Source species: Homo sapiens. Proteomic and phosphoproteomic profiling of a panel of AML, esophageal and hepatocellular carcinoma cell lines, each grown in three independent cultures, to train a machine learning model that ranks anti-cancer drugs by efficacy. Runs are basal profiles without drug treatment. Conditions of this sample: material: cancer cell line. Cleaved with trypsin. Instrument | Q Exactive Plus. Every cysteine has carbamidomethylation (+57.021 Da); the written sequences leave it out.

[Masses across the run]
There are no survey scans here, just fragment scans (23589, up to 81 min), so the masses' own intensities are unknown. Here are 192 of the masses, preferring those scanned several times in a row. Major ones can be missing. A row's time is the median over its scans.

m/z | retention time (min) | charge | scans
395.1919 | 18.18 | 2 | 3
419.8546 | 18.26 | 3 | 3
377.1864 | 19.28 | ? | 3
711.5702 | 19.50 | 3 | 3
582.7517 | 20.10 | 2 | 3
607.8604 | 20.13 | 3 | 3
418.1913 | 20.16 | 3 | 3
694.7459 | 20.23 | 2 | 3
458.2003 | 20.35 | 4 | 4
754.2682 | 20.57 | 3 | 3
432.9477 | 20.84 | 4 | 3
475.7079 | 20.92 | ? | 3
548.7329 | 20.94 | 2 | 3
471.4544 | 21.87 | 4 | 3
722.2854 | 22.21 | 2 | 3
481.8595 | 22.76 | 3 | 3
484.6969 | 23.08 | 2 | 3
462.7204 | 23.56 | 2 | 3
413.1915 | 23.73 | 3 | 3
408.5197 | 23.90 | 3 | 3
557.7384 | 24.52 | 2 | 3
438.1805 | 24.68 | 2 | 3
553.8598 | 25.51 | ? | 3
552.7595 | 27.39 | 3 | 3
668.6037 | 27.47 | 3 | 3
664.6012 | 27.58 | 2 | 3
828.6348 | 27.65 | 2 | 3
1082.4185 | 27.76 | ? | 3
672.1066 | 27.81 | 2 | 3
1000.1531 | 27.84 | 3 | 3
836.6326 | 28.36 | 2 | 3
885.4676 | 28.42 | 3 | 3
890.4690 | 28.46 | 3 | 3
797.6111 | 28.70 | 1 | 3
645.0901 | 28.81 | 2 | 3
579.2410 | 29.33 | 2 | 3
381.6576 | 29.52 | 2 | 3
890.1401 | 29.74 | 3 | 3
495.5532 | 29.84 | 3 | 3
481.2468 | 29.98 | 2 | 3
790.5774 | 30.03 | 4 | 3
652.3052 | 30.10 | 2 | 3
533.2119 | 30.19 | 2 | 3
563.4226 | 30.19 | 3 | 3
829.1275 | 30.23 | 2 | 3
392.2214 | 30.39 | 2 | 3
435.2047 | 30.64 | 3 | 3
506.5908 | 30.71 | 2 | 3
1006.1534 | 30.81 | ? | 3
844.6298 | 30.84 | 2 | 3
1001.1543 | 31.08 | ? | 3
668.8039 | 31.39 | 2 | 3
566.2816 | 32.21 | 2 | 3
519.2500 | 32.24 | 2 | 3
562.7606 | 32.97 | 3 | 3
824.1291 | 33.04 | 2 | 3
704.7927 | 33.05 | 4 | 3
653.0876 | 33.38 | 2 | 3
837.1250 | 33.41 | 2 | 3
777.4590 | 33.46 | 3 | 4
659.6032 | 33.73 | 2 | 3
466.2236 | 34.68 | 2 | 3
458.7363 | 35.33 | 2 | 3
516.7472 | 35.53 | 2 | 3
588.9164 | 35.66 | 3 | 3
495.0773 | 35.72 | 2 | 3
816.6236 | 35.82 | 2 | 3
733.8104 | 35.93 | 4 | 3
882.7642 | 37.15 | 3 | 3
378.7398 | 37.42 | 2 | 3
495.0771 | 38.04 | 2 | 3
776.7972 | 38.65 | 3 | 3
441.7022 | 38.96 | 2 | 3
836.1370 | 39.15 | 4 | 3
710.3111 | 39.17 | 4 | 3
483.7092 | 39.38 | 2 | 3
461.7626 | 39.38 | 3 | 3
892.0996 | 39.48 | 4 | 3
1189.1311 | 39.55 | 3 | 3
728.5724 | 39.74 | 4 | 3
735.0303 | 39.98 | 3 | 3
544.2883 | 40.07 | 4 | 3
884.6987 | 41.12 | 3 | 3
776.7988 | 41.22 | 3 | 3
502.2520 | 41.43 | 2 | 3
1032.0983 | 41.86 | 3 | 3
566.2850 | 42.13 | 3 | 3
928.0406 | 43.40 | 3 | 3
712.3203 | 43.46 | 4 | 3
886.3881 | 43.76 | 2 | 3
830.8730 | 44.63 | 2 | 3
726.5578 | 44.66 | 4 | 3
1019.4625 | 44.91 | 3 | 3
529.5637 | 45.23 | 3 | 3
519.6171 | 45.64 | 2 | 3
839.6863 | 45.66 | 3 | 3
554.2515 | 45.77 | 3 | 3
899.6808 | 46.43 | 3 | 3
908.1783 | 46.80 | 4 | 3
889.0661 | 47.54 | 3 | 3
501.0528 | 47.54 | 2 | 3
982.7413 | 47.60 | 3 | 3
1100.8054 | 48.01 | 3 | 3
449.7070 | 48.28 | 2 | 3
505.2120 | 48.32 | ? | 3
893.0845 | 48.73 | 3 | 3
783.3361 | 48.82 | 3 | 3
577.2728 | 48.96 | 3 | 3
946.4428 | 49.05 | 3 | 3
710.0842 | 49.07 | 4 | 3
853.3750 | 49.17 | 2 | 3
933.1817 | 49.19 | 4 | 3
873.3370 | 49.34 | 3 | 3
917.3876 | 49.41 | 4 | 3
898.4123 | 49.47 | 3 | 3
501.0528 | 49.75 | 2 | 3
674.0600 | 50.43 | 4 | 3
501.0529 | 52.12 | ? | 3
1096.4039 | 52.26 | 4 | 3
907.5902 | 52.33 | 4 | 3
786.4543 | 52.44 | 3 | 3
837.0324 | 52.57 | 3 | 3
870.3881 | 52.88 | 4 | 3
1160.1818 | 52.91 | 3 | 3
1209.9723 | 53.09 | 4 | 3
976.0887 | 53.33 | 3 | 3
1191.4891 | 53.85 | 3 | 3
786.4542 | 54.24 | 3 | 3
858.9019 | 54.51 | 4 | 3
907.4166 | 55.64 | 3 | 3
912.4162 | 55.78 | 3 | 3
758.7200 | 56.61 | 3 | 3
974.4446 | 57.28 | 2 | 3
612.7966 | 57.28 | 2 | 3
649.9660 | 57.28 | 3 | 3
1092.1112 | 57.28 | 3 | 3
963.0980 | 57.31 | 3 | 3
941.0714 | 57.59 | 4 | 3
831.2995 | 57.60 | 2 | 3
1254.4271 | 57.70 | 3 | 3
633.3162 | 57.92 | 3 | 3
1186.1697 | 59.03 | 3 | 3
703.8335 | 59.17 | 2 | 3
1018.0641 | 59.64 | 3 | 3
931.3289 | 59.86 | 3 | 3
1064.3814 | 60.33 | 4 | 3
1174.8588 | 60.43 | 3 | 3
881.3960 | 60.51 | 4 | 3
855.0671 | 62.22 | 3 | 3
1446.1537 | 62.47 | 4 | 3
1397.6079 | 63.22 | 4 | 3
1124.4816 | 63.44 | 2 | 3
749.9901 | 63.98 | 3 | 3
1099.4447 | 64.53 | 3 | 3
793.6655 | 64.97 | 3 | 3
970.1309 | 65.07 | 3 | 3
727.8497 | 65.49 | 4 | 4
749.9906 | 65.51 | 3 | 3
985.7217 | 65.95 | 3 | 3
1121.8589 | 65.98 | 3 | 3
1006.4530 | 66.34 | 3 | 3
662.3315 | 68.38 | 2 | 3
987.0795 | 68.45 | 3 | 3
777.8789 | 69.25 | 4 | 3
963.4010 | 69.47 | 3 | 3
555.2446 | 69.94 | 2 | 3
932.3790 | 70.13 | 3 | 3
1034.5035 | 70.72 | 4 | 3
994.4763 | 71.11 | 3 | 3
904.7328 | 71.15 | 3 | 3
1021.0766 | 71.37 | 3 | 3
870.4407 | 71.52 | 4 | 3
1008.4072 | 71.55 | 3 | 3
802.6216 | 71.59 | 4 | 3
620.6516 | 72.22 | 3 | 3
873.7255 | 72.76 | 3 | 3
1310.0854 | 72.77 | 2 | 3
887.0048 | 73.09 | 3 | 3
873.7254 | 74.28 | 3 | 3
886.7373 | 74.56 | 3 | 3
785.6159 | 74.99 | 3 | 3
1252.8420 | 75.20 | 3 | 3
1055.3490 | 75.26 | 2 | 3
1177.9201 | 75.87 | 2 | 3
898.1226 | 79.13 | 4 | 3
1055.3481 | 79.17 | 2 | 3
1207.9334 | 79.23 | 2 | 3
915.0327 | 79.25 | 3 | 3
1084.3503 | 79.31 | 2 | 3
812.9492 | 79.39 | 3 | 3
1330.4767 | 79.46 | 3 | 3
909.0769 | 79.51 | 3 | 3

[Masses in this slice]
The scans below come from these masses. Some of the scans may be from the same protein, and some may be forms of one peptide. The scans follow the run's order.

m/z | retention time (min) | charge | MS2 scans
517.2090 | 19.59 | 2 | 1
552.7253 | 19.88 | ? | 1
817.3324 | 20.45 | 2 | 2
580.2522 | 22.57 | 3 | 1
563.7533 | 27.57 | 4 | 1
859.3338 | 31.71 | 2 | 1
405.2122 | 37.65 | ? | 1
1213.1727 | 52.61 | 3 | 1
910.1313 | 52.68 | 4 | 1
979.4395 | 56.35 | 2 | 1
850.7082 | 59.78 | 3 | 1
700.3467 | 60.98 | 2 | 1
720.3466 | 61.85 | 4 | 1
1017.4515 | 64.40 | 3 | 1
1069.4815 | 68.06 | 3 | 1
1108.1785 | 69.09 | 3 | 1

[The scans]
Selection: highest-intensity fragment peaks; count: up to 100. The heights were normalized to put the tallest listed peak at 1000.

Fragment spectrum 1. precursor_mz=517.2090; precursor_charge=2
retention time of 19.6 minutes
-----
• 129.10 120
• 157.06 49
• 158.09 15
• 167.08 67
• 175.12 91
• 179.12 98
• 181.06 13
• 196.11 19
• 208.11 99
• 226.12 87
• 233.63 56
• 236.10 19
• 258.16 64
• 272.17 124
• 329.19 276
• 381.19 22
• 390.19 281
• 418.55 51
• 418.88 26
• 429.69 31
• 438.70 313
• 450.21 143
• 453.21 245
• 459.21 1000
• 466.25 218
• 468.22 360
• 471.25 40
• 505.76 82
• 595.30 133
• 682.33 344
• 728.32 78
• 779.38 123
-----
Matched peaks:
* 175.12 = y1
* 272.17 = y2
* 329.19 = y3
* 466.25 = y4
* 233.63 = y4++
* 595.30 = y5
* 682.33 = y6
* 779.38 = y7
* 390.19 = y7++
* 158.09 = y1-NH3
* 381.19 = y7-H2O++
* 157.06 = b2-H3PO4
* 468.22 = precursor-H3PO4++
Top candidate: SS(ph)PSEHGPR - 0.80; S(ph)SPSEHGPR - 0.20
These differ only in where the modification sits.

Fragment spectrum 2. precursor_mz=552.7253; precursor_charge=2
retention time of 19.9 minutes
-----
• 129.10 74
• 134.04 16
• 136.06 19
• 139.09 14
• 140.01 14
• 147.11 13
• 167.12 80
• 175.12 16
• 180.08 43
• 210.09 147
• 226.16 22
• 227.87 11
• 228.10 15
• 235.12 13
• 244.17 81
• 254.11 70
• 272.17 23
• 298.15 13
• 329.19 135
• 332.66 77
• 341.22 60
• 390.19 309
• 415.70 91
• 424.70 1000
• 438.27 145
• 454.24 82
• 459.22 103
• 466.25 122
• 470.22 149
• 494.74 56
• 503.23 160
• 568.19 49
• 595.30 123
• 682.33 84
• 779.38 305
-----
Matched peaks:
* 175.12 = y1
* 272.17 = y2
* 329.19 = y3
* 466.25 = y4
* 595.30 = y5
* 298.15 = y5++
* 682.33 = y6
* 779.38 = y7
* 390.19 = y7++
* 332.66 = y6-H2O++
* 424.70 = y8-H3PO4++
* 228.10 = b3-H3PO4
Top candidate: ASS(ph)PSEHGPR - 0.95

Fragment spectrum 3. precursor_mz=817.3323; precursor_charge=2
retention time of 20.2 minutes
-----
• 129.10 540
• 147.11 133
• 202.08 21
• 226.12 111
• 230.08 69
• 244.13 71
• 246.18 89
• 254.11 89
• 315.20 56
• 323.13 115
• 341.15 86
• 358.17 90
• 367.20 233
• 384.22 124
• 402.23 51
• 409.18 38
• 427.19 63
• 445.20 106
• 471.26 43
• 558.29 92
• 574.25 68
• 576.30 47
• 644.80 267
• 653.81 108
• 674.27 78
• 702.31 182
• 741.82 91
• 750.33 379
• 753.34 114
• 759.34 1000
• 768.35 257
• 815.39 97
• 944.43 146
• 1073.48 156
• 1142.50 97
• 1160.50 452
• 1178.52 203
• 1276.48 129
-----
Matched peaks:
* 147.11 = y1
* 246.18 = y2
* 674.27 = y6
* 1276.48 = y11
* 230.08 = b2
* 358.17 = b3
* 445.20 = b4
* 574.25 = b5
* 129.10 = y1-H2O
* 315.20 = y3-H3PO4
* 402.23 = y4-H3PO4
* 576.30 = y6-H3PO4
* 1178.52 = y11-H3PO4
* 653.81 = y12-H3PO4++
* 341.15 = b3-NH3
* 427.19 = b4-H2O
* 202.08 = a2
* 768.35 = precursor-H3PO4++
Top candidate: NDKSEEEQSSSS(ph)VK - 0.65; NDKSEEEQSSS(ph)SVK - 0.20; NDKSEEEQSS(ph)SSVK - 0.05
These differ only in where the modification sits.

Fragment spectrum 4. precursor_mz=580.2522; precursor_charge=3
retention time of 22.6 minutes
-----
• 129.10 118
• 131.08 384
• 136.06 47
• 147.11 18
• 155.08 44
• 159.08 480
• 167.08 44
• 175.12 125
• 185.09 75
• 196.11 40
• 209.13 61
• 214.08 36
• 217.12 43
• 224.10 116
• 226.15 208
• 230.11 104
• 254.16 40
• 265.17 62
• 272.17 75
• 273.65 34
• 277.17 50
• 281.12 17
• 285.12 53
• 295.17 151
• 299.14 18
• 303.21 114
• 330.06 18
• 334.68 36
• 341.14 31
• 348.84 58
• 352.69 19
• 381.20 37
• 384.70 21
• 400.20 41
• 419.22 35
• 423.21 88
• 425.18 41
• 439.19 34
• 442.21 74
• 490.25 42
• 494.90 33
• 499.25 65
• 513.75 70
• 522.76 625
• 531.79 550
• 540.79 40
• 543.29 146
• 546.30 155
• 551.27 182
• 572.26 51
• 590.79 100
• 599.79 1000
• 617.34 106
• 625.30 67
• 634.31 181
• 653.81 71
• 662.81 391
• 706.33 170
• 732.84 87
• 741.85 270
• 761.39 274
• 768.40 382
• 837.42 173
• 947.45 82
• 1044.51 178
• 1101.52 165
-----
Matched peaks:
* 175.12 = y1
* 303.21 = y2
* 546.30 = y5
* 273.65 = y5++
* 617.34 = y6
* 352.69 = y7++
* 761.39 = y8
* 381.20 = y8++
* 947.45 = y10
* 1044.51 = y11
* 522.76 = y11++
* 1101.52 = y12
* 551.27 = y12++
* 599.79 = y13++
* 159.08 = b2
* 230.11 = b3
* 513.75 = y11-H2O++
* 590.79 = y13-H2O++
* 634.31 = y14-H3PO4++
* 662.81 = y15-H3PO4++
* 706.33 = y16-H3PO4++
* 741.85 = y17-H3PO4++
* 299.14 = b4-H2O
* 131.08 = a2
* 155.08 = int. PG
* 341.14 = int. GPGE
Top candidate: SAASGS(ph)PGPGEGSAGGEKR - 0.98

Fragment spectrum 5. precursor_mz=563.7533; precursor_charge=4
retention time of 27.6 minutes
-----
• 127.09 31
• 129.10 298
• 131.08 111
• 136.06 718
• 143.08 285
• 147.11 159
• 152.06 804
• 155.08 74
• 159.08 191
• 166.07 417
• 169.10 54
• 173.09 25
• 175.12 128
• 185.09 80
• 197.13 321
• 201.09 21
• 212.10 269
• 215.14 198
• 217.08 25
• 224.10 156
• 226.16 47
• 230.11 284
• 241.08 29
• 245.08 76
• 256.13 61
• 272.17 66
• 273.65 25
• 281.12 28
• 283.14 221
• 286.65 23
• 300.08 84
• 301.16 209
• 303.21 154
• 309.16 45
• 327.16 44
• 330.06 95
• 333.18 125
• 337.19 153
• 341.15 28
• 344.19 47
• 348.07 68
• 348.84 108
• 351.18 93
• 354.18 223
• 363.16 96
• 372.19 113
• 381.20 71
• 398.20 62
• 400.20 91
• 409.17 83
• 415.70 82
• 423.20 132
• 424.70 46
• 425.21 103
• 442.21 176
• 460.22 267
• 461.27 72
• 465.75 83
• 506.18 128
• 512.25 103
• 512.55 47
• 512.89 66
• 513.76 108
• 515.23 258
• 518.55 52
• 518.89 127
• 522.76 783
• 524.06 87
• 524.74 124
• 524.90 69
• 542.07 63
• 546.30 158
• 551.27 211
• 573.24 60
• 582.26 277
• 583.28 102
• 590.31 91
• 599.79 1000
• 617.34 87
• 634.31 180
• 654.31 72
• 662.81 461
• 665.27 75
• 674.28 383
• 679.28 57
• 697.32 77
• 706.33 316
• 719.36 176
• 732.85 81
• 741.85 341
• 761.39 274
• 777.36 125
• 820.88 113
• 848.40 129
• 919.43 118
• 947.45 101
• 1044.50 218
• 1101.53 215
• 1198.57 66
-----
Compared with scan 4, the neutral mass is about 513.25 Da heavier. The peaks in common include scan 4's y8, y8++, y10, y11, y11++, y12, y12++ and y13++.
Matched peaks:
* 175.12 = y1
* 303.21 = y2
* 546.30 = y5
* 273.65 = y5++
* 617.34 = y6
* 761.39 = y8
* 381.20 = y8++
* 947.45 = y10
* 1044.50 = y11
* 522.76 = y11++
* 348.84 = y11+++
* 1101.53 = y12
* 551.27 = y12++
* 1198.57 = y13
* 599.79 = y13++
* 400.20 = y13+++
* 143.08 = b2
* 230.11 = b3
* 372.19 = b5
* 513.76 = y11-H2O++
* 634.31 = y14-H3PO4++
* 674.28 = y14-H2O++
* 662.81 = y15-H3PO4++
* 706.33 = y16-H3PO4++
* 741.85 = y17-H3PO4++
* 777.36 = y18-H3PO4++
* 820.88 = y19-H3PO4++
* 212.10 = b3-H2O
* 283.14 = b4-H2O
* 354.18 = b5-H2O
* 425.21 = b6-H2O
* 583.28 = b8-H2O
* 654.31 = b9-H2O
* 344.19 = a5
* 127.09 = int. PG-CO
* 131.08 = int. AS-CO
* 155.08 = int. PG
* 159.08 = int. AS
* 309.16 = int. PGPG
* 341.15 = int. GPGE
Top candidate: AASAAAASAASGS(ph)PGPGEGSAGGEKR - 0.98

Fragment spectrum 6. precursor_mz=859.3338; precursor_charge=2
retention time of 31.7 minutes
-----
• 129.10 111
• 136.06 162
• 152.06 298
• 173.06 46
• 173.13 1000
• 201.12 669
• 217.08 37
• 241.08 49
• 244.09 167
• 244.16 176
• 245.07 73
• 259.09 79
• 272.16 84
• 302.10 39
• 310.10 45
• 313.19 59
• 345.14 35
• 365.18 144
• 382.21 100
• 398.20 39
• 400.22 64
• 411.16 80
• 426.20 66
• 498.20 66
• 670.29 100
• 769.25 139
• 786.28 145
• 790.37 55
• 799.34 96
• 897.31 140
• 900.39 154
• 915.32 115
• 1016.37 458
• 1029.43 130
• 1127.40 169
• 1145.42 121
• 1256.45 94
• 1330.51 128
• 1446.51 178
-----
Matched peaks:
* 244.16 = y2
* 411.16 = y3
* 498.20 = y4
* 786.28 = y6
* 915.32 = y7
* 1016.37 = y8
* 1145.42 = y9
* 1446.51 = y12
* 201.12 = b2
* 272.16 = b3
* 313.19 = y3-H3PO4
* 400.22 = y4-H3PO4
* 769.25 = y6-NH3
* 897.31 = y7-H2O
* 1127.40 = y9-H2O
* 1256.45 = y10-H2O
* 426.20 = b5-H2O
* 173.13 = a2
* 173.06 = int. GD
* 217.08 = int. DE-CO
* 241.08 = int. EE-H2O
* 244.09 = int. AGD
* 245.07 = int. DE
* 259.09 = int. EE
* 302.10 = int. GDE
Top candidate: SLAGDEETECQSS(ph)PK - 0.98

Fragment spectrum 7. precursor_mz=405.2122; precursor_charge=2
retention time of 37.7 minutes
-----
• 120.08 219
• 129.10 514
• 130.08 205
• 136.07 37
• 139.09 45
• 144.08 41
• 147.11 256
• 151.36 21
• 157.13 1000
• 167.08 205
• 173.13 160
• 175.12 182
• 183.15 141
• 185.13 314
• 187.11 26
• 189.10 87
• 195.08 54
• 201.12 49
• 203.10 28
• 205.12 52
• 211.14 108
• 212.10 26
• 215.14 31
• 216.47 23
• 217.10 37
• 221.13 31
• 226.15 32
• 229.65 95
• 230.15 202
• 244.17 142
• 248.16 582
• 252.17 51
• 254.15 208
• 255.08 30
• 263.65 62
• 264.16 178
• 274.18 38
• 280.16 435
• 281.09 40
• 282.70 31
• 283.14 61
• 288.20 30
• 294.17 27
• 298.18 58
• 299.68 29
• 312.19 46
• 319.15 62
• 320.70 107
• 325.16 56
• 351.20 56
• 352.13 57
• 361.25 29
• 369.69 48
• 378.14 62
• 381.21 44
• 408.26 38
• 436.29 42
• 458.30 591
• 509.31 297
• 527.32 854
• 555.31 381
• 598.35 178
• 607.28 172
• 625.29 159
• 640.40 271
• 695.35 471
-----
Matched peaks:
* 147.11 = y1
* 248.16 = y2
* 361.25 = y3
* 458.30 = y4
* 229.65 = y4++
* 625.29 = y5
* 185.13 = b2
* 352.13 = b3
* 129.10 = y1-H2O
* 230.15 = y2-H2O
* 527.32 = y5-H3PO4
* 607.28 = y5-H2O
* 264.16 = y5-H3PO4++
* 598.35 = y6-H3PO4
* 299.68 = y6-H3PO4++
* 254.15 = b3-H3PO4
* 351.20 = b4-H3PO4
* 157.13 = a2
* 183.15 = int. PI-CO
* 211.14 = int. PI
* 215.14 = int. IT
* 312.19 = int. PIT
* 378.14 = int. S(ph)PI
Top candidate: IAS(ph)PITK - 0.45; IAS(ph)IPTK - 0.30
Two adjacent residues could be the other way round.

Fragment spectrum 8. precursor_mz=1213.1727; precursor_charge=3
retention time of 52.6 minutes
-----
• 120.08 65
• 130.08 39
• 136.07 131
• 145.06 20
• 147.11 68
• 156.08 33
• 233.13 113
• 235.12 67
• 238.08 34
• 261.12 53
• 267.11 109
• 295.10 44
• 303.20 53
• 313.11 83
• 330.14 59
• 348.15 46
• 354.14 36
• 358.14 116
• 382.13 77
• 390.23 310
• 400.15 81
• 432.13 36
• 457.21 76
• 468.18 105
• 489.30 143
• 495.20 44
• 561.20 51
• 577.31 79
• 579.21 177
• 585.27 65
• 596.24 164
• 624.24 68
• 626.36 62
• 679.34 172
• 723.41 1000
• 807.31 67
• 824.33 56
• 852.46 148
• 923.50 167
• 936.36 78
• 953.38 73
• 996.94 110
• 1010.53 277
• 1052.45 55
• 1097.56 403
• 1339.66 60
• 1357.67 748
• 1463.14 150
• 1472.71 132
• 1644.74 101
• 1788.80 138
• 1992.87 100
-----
Matched peaks:
* 147.11 = y1
* 303.20 = y3
* 390.23 = y4
* 489.30 = y5
* 626.36 = y6
* 723.41 = y7
* 852.46 = y8
* 923.50 = y9
* 1010.53 = y10
* 1097.56 = y11
* 1357.67 = y13
* 679.34 = y13++
* 1472.71 = y14
* 1644.74 = y16
* 1788.80 = y18
* 1992.87 = y20
* 996.94 = y20++
* 330.14 = b4
* 130.08 = y1-NH3
* 1339.66 = y13-H2O
* 313.11 = b4-NH3
* 400.15 = b5-NH3
* 145.06 = int. GS
* 233.13 = int. PY-CO
* 235.12 = int. PH
* 261.12 = int. PY
* 348.15 = int. PYS
* 358.14 = int. PME
* 457.21 = int. PMEV
* 577.31 = int. PHVSGV
* 585.27 = int. PMEVQ
* 120.08 = imm F
* 136.07 = imm Y
Top candidate: QGSGSS(ph)QPMEVQEGYGFGSGDDPYSSAEPHVSGVK - 0.80

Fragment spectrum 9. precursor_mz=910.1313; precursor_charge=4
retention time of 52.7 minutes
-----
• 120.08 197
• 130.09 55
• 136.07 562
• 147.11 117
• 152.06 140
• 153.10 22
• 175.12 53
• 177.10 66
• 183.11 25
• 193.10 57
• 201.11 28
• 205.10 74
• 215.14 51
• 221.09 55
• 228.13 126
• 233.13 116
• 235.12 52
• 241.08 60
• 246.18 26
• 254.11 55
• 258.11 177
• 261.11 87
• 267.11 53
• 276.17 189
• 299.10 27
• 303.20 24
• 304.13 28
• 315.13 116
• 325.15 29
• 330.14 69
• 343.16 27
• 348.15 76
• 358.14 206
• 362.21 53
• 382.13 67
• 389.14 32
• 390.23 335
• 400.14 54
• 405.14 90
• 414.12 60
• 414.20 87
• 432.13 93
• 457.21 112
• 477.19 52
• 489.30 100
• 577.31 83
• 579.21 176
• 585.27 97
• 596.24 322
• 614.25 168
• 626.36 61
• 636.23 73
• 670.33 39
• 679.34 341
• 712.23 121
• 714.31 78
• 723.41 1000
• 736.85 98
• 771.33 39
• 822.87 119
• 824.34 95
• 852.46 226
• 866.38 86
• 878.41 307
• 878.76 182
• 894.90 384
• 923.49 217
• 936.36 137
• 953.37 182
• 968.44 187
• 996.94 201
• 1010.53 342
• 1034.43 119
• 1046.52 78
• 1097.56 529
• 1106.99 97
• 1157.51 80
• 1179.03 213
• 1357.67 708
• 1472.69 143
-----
Matched peaks:
* 147.11 = y1
* 246.18 = y2
* 303.20 = y3
* 390.23 = y4
* 489.30 = y5
* 626.36 = y6
* 723.41 = y7
* 362.21 = y7++
* 852.46 = y8
* 923.49 = y9
* 1010.53 = y10
* 1097.56 = y11
* 1357.67 = y13
* 679.34 = y13++
* 1472.69 = y14
* 736.85 = y14++
* 822.87 = y16++
* 866.38 = y17++
* 894.90 = y18++
* 968.44 = y19++
* 996.94 = y20++
* 1106.99 = y22++
* 330.14 = b4
* 712.23 = b7
* 130.09 = y1-NH3
* 670.33 = y13-H2O++
* 400.14 = b5-NH3
* 614.25 = b7-H3PO4
* 177.10 = int. GF-CO
* 193.10 = int. GY-CO
* 205.10 = int. GF
* 221.09 = int. GY
* 228.13 = int. VQ
* 235.12 = int. PH
* 258.11 = int. QE
* 315.13 = int. QEG
* 348.15 = int. PYS
* 358.14 = int. PME
* 414.20 = int. VQEG
* 457.21 = int. PMEV
* 577.31 = int. PHVSGV
* 585.27 = int. PMEVQ
* 120.08 = imm F
* 136.07 = imm Y
Top candidate: QGSGSS(ph)QPMEVQEGYGFGSGDDPYSSAEPHVSGVK - 0.65; QGSGS(ph)SQPMEVQEGYGFGSGDDPYSSAEPHVSGVK - 0.25; QGS(ph)GSSQPMEVQEGYGFGSGDDPYSSAEPHVSGVK - 0.05
These differ only in where the modification sits.

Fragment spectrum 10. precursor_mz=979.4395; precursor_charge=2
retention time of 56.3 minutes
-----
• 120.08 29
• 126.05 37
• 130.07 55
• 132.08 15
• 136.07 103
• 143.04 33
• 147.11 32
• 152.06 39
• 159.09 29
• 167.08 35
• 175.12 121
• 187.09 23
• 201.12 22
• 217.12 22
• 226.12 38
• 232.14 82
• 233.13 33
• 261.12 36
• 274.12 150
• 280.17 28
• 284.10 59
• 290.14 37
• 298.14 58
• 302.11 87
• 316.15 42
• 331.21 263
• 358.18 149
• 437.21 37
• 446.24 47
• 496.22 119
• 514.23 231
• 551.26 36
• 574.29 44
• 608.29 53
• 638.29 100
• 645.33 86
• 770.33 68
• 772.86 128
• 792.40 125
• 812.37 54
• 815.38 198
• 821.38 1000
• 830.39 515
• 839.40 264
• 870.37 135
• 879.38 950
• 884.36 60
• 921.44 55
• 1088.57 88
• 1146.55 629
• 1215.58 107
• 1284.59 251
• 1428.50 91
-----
Matched peaks:
* 175.12 = y1
* 232.14 = y2
* 331.21 = y3
* 446.24 = y4
* 574.29 = y5
* 792.40 = y7
* 921.44 = y8
* 1146.55 = y10
* 879.38 = y15++
* 201.12 = b2
* 645.33 = b6
* 608.29 = y11-H3PO4++
* 830.39 = y15-H3PO4++
* 870.37 = y15-H2O++
* 280.17 = b3-H2O
* 1215.58 = b11-H3PO4
* 226.12 = int. PQ
* 233.13 = int. PY-CO
* 261.12 = int. PY
* 358.18 = int. PPY
* 120.08 = imm F
* 136.07 = imm Y
Top candidate: LSPPYSS(ph)PQEFAQDVGR - 0.99

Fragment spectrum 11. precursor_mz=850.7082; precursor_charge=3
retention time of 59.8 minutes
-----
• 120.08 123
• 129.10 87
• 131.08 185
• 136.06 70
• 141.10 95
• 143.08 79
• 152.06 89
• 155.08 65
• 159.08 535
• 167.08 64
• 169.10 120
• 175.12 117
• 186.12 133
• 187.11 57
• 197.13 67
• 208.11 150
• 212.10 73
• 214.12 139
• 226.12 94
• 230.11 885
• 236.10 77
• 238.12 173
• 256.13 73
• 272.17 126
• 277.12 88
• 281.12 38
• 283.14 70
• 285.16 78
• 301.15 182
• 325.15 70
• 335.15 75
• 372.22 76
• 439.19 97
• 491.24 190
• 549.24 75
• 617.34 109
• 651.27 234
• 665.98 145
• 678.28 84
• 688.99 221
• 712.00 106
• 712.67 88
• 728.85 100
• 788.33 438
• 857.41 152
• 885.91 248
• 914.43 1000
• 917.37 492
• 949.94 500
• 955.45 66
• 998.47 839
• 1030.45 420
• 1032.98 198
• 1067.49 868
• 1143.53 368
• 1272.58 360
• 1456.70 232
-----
Matched peaks:
* 175.12 = y1
* 335.15 = y2
* 491.24 = y4
* 651.27 = y5
* 788.33 = y6
* 917.37 = y7
* 1030.45 = y8
* 1143.53 = y9
* 1272.58 = y10
* 1456.70 = y12
* 728.85 = y12++
* 857.41 = y15++
* 885.91 = y16++
* 914.43 = y17++
* 949.94 = y18++
* 998.47 = y19++
* 159.08 = b2
* 230.11 = b3
* 301.15 = b4
* 1032.98 = y20-H3PO4++
* 212.10 = b3-H2O
* 283.14 = b4-H2O
* 131.08 = a2
* 141.10 = int. PA-CO
* 143.08 = int. AA
* 169.10 = int. PA
* 214.12 = int. AAA
* 226.12 = int. PAG
Top candidate: SAAASS(ph)PAGGGAEALELLEHCGVCR - 0.98

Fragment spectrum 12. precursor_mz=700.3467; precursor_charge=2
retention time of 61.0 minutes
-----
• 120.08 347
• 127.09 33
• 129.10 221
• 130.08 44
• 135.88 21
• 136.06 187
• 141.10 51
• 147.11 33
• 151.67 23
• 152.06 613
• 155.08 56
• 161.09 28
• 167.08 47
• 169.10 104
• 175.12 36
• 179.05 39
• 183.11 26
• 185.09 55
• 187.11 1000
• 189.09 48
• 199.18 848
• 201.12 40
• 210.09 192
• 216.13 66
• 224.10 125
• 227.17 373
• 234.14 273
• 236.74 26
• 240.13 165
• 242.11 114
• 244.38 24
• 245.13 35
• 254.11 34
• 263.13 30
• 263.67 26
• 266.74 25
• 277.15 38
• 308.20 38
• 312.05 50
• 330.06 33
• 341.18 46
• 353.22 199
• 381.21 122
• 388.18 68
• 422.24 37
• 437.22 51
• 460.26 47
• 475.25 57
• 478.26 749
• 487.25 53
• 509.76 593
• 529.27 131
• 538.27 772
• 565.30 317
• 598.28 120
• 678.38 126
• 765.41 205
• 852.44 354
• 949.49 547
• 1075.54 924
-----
Matched peaks:
* 147.11 = y1
* 234.14 = y2
* 381.21 = y3
* 478.26 = y4
* 565.30 = y5
* 678.38 = y6
* 765.41 = y7
* 852.44 = y8
* 949.49 = y9
* 475.25 = y9++
* 227.17 = b2
* 129.10 = y1-H2O
* 216.13 = y2-H2O
* 460.26 = y4-H2O
* 509.76 = y10-H3PO4++
* 1075.54 = y11-H3PO4
* 538.27 = y11-H3PO4++
* 353.22 = b4-H3PO4
* 199.18 = a2
* 167.08 = int. PS-H2O
* 183.11 = int. SL-H2O
* 185.09 = int. PS
* 201.12 = int. SL
* 245.13 = int. PF
* 120.08 = imm F
Top candidate: LLGS(ph)PSSLSPFSK - 0.99

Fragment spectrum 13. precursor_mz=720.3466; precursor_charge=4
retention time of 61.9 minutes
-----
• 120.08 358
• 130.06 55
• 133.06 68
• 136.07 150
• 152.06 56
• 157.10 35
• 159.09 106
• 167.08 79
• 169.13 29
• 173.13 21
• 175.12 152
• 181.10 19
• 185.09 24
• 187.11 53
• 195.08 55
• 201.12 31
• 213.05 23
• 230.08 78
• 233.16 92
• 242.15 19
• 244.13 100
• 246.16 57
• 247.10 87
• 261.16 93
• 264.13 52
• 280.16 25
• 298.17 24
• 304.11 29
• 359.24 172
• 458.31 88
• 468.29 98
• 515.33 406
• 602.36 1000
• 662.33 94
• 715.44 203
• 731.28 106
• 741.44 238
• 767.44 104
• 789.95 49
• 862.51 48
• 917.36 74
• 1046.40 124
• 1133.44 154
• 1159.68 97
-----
Matched peaks:
* 175.12 = y1
* 246.16 = y2
* 359.24 = y3
* 458.31 = y4
* 515.33 = y5
* 602.36 = y6
* 715.44 = y7
* 862.51 = y8
* 1159.68 = y11
* 741.44 = y14++
* 244.13 = b2
* 731.28 = b6
* 917.36 = b7
* 1046.40 = b8
* 1133.44 = b9
* 167.08 = int. SP-H2O
* 173.13 = int. TV-CO
* 185.09 = int. SP
* 201.12 = int. TV
* 233.16 = int. FI-CO
* 261.16 = int. FI
* 280.16 = int. PTV-H2O
* 298.17 = int. PTV
* 120.08 = imm F
* 159.09 = imm W
Top candidate: DKDDQEWESPS(ph)PPKPTVFISGVIAR - 0.90; DKDDQEWES(ph)PSPPKPTVFISGVIAR - 0.05
These differ only in where the modification sits.

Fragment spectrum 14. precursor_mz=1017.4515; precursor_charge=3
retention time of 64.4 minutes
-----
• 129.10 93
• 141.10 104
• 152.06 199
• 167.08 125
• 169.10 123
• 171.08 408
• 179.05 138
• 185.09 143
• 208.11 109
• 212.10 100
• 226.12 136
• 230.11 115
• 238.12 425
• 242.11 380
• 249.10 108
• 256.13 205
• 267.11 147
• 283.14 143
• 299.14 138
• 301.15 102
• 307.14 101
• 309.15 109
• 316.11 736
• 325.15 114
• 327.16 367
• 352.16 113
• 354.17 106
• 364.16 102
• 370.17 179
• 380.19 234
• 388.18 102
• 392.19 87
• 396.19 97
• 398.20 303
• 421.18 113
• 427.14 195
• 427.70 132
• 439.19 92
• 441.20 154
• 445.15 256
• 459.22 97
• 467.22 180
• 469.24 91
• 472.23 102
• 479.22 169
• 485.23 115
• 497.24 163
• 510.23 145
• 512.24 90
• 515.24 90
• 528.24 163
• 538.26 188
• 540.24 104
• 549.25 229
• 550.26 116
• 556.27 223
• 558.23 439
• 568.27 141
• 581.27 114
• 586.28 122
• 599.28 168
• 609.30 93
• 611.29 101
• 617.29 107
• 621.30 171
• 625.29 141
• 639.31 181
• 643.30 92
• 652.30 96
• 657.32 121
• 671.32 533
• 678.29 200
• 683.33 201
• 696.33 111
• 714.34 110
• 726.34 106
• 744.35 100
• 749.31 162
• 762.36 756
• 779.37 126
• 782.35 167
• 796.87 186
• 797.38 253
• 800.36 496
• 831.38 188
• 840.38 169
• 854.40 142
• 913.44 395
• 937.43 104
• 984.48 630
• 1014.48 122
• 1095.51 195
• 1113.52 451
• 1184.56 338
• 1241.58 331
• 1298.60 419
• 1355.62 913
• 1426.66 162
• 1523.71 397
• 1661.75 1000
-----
Matched peaks:
* 179.05 = y1
* 316.11 = y2
* 445.15 = y3
* 558.23 = y4
* 671.32 = y5
* 800.36 = y6
* 913.44 = y7
* 984.48 = y8
* 1113.52 = y9
* 1184.56 = y10
* 1241.58 = y11
* 1298.60 = y12
* 1355.62 = y13
* 1426.66 = y14
* 1523.71 = y15
* 762.36 = y15++
* 515.24 = b6
* 586.28 = b7
* 657.32 = b8
* 744.35 = b9
* 427.14 = y3-H2O
* 782.35 = y6-H2O
* 1095.51 = y9-H2O
* 796.87 = y16-H3PO4++
* 840.38 = y17-H3PO4++
* 171.08 = b2-H2O
* 242.11 = b3-H2O
* 497.24 = b6-H2O
* 568.27 = b7-H2O
* 639.31 = b8-H2O
* 726.34 = b9-H2O
* 797.38 = b10-H2O
* 141.10 = int. AP-CO
* 167.08 = int. PS-H2O
* 169.10 = int. AP
* 185.09 = int. PS
* 212.10 = int. SAA-H2O
* 226.12 = int. PAG
* 230.11 = int. SAA
* 238.12 = int. APS-H2O
* 249.10 = int. EH-H2O
* 256.13 = int. APS
* 267.11 = int. EH
* 283.14 = int. PAGG
* 301.15 = int. SAAA
* 327.16 = int. APSA
* 380.19 = int. LEH
* 398.20 = int. PSAAA
* 485.23 = int. PSAAAS
Top candidate: STAPSAAASASASAAASS(ph)PAGGGAEALELLEHC - 0.85; STAPSAAASASAS(ph)AAASSPAGGGAEALELLEHC - 0.05; STAPSAAASAS(ph)ASAAASSPAGGGAEALELLEHC - 0.05
These differ only in where the modification sits.

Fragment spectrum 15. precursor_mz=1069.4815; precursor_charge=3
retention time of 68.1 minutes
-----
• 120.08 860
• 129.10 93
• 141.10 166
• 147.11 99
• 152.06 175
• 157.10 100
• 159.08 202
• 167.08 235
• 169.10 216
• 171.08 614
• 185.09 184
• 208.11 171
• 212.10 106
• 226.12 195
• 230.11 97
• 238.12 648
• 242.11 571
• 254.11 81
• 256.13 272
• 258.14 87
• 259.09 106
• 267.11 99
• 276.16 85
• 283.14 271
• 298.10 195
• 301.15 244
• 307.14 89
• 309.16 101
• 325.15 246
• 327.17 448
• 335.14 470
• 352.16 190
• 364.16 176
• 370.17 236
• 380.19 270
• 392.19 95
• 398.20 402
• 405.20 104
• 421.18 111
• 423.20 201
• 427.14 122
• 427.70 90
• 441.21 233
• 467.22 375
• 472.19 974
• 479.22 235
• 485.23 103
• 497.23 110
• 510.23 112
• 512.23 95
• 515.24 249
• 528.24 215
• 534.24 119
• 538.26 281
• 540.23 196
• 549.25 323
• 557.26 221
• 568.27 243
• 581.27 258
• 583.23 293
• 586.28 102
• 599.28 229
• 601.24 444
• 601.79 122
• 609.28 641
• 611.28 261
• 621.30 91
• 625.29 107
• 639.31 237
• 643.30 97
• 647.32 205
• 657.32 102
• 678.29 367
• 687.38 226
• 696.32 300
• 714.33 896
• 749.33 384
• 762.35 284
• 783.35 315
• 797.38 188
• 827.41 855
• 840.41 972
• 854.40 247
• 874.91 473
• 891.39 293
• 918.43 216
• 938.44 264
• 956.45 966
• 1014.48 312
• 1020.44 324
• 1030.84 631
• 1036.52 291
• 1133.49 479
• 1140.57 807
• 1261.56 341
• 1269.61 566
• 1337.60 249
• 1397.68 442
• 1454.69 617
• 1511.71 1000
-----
Compared with scan 14, the neutral mass is about 156.09 Da heavier. The peaks in common include scan 14's b6, b7 and b8. Moved by the same mass: that scan's y1 to 335.14 (y3 here), y2 to 472.19 (y4 here), y3 to 601.24 (y5 here), y4 to 714.33 (y6 here), y5 to 827.41 (y7 here).
Matched peaks:
* 335.14 = y3
* 472.19 = y4
* 601.24 = y5
* 714.33 = y6
* 827.41 = y7
* 956.45 = y8
* 1140.57 = y10
* 1269.61 = y11
* 1397.68 = y13
* 1454.69 = y14
* 1511.71 = y15
* 840.41 = y17++
* 515.24 = b6
* 586.28 = b7
* 657.32 = b8
* 157.10 = y2-H2O
* 583.23 = y5-H2O
* 696.32 = y6-H2O
* 405.20 = y7-H2O++
* 938.44 = y8-H2O
* 874.91 = y18-H3PO4++
* 918.43 = y19-H3PO4++
* 1337.60 = y29-H2O++
* 171.08 = b2-H2O
* 242.11 = b3-H2O
* 497.23 = b6-H2O
* 568.27 = b7-H2O
* 639.31 = b8-H2O
* 797.38 = b10-H2O
* 141.10 = int. AP-CO
* 159.08 = int. SA
* 167.08 = int. PS-H2O
* 169.10 = int. AP
* 185.09 = int. PS
* 212.10 = int. SAA-H2O
* 226.12 = int. PAG
* 230.11 = int. SAA
* 238.12 = int. APS-H2O
* 256.13 = int. APS
* 267.11 = int. EH
* 283.14 = int. PAGG
* 298.10 = int. HC
* 301.15 = int. SAAA
* 327.17 = int. APSA
* 380.19 = int. LEH
* 398.20 = int. PSAAA
* 427.14 = int. EHC
* 485.23 = int. PSAAAS
Top candidate: STAPSAAASASASAAASS(ph)PAGGGAEALELLEHCGV - 0.60; STAPSAAAS(ph)ASASAAASSPAGGGAEALELLEHCGV - 0.15; STAPSAAASAS(ph)ASAAASSPAGGGAEALELLEHCGV - 0.10; STAPSAAASASAS(ph)AAASSPAGGGAEALELLEHCGV - 0.05
These differ only in where the modification sits.

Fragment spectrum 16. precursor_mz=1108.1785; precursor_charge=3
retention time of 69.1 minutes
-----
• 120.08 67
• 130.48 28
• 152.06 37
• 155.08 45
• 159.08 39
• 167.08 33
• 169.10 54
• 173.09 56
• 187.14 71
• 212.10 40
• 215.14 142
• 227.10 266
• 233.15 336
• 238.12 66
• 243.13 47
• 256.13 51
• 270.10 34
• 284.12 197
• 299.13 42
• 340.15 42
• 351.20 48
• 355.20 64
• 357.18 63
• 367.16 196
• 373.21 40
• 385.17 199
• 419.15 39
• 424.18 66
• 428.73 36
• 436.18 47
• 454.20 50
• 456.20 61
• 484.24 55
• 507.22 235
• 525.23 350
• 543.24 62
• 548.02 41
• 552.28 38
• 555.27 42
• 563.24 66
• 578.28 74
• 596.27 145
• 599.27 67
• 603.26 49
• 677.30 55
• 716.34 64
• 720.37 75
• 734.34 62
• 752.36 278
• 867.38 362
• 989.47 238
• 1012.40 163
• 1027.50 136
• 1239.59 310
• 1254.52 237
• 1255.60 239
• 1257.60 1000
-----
Matched peaks:
* 233.15 = y2
* 1257.60 = y14
* 1012.40 = b11
* 1254.52 = b13
* 215.14 = y2-H2O
* 373.21 = y4-H2O
* 603.26 = y6-H2O
* 716.34 = y7-H2O
* 1239.59 = y14-H2O
* 351.20 = b4-H3PO4
* 1027.50 = b12-H3PO4
* 155.08 = int. PG
* 159.08 = int. GT
* 169.10 = int. AP
* 173.09 = int. AT
* 212.10 = int. PGG
* 227.10 = int. PE
* 238.12 = int. SAP-H2O
* 243.13 = int. LE
* 256.13 = int. SAP
* 284.12 = int. PEG
* 357.18 = int. TSAP
* 385.17 = int. PEGT
* 484.24 = int. PGTLD
* 543.24 = int. PEGTSA
* 599.27 = int. PGTLDD
Top candidate: LAS(ph)PSGSTSSGLEVVAPEGTSAPGGGPGTLDDSATI - 0.25; LASPSGSTS(ph)SGLEVVAPEGTSAPGGGPGTLDDSATI - 0.10; LASPSGSTSS(ph)GLEVVAPEGTSAPGGGPGTLDDSATI - 0.10; LASPSGS(ph)TSSGLEVVAPEGTSAPGGGPGTLDDSATI - 0.05
These differ only in where the modification sits.

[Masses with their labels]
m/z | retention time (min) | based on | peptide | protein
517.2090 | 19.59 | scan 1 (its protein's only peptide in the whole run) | SS(ph)PSEHGPR (site uncertain) | TREX1 (rests on one peptide)
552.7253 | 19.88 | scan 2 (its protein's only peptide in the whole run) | ASS(ph)PSEHGPR | TREX1 (rests on one peptide)
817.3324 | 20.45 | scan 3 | NDKSEEEQSSSS(ph)VK (site uncertain) | HNRNPC
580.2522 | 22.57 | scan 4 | SAASGS(ph)PGPGEGSAGGEKR | TRIM28
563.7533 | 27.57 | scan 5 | AASAAAASAASGS(ph)PGPGEGSAGGEKR | TRIM28
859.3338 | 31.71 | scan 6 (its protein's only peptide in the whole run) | SLAGDEETECQSS(ph)PK | TRPT1 (rests on one peptide)
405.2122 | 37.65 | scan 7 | IAS(ph)PITK (only a guess) | -
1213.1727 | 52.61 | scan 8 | QGSGSS(ph)QPMEVQEGYGFGSGDDPYSSAEPHVSGVK (uncertain) | TRIM28, if the peptide is right
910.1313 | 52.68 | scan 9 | QGSGSS(ph)QPMEVQEGYGFGSGDDPYSSAEPHVSGVK (site uncertain) | TRIM28
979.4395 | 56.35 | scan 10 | LSPPYSS(ph)PQEFAQDVGR | TRIM28
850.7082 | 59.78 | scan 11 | SAAASS(ph)PAGGGAEALELLEHCGVCR | TRIM28
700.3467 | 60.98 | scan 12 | LLGS(ph)PSSLSPFSK | BCL11A
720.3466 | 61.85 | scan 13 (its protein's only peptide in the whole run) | DKDDQEWESPS(ph)PPKPTVFISGVIAR (site uncertain) | DAP (rests on one peptide)
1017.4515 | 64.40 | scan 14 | STAPSAAASASASAAASS(ph)PAGGGAEALELLEHC (site uncertain) | TRIM28
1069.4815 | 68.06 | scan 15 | STAPSAAASASASAAASS(ph)PAGGGAEALELLEHCGV (site uncertain) | TRIM28
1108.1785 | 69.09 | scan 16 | LAS(ph)PSGSTSSGLEVVAPEGTSAPGGGPGTLDDSATI (only a guess) | TRIM28, if the peptide is right

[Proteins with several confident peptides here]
- Scans 1 and 2: 2 peptides of Three-prime repair exonuclease 1 (TREX1, Q9NSU2). These scans cover residues 165-174 of its 314 residues.
- Scans 4, 5, 9, 10, 11, 14 and 15: 7 peptides of Transcription intermediary factor 1-beta (TRIM28, Q13263). These scans cover residues 7-69, 435-469 and 751-767 of its 835 residues. Scans 8 and 16 may belong here too.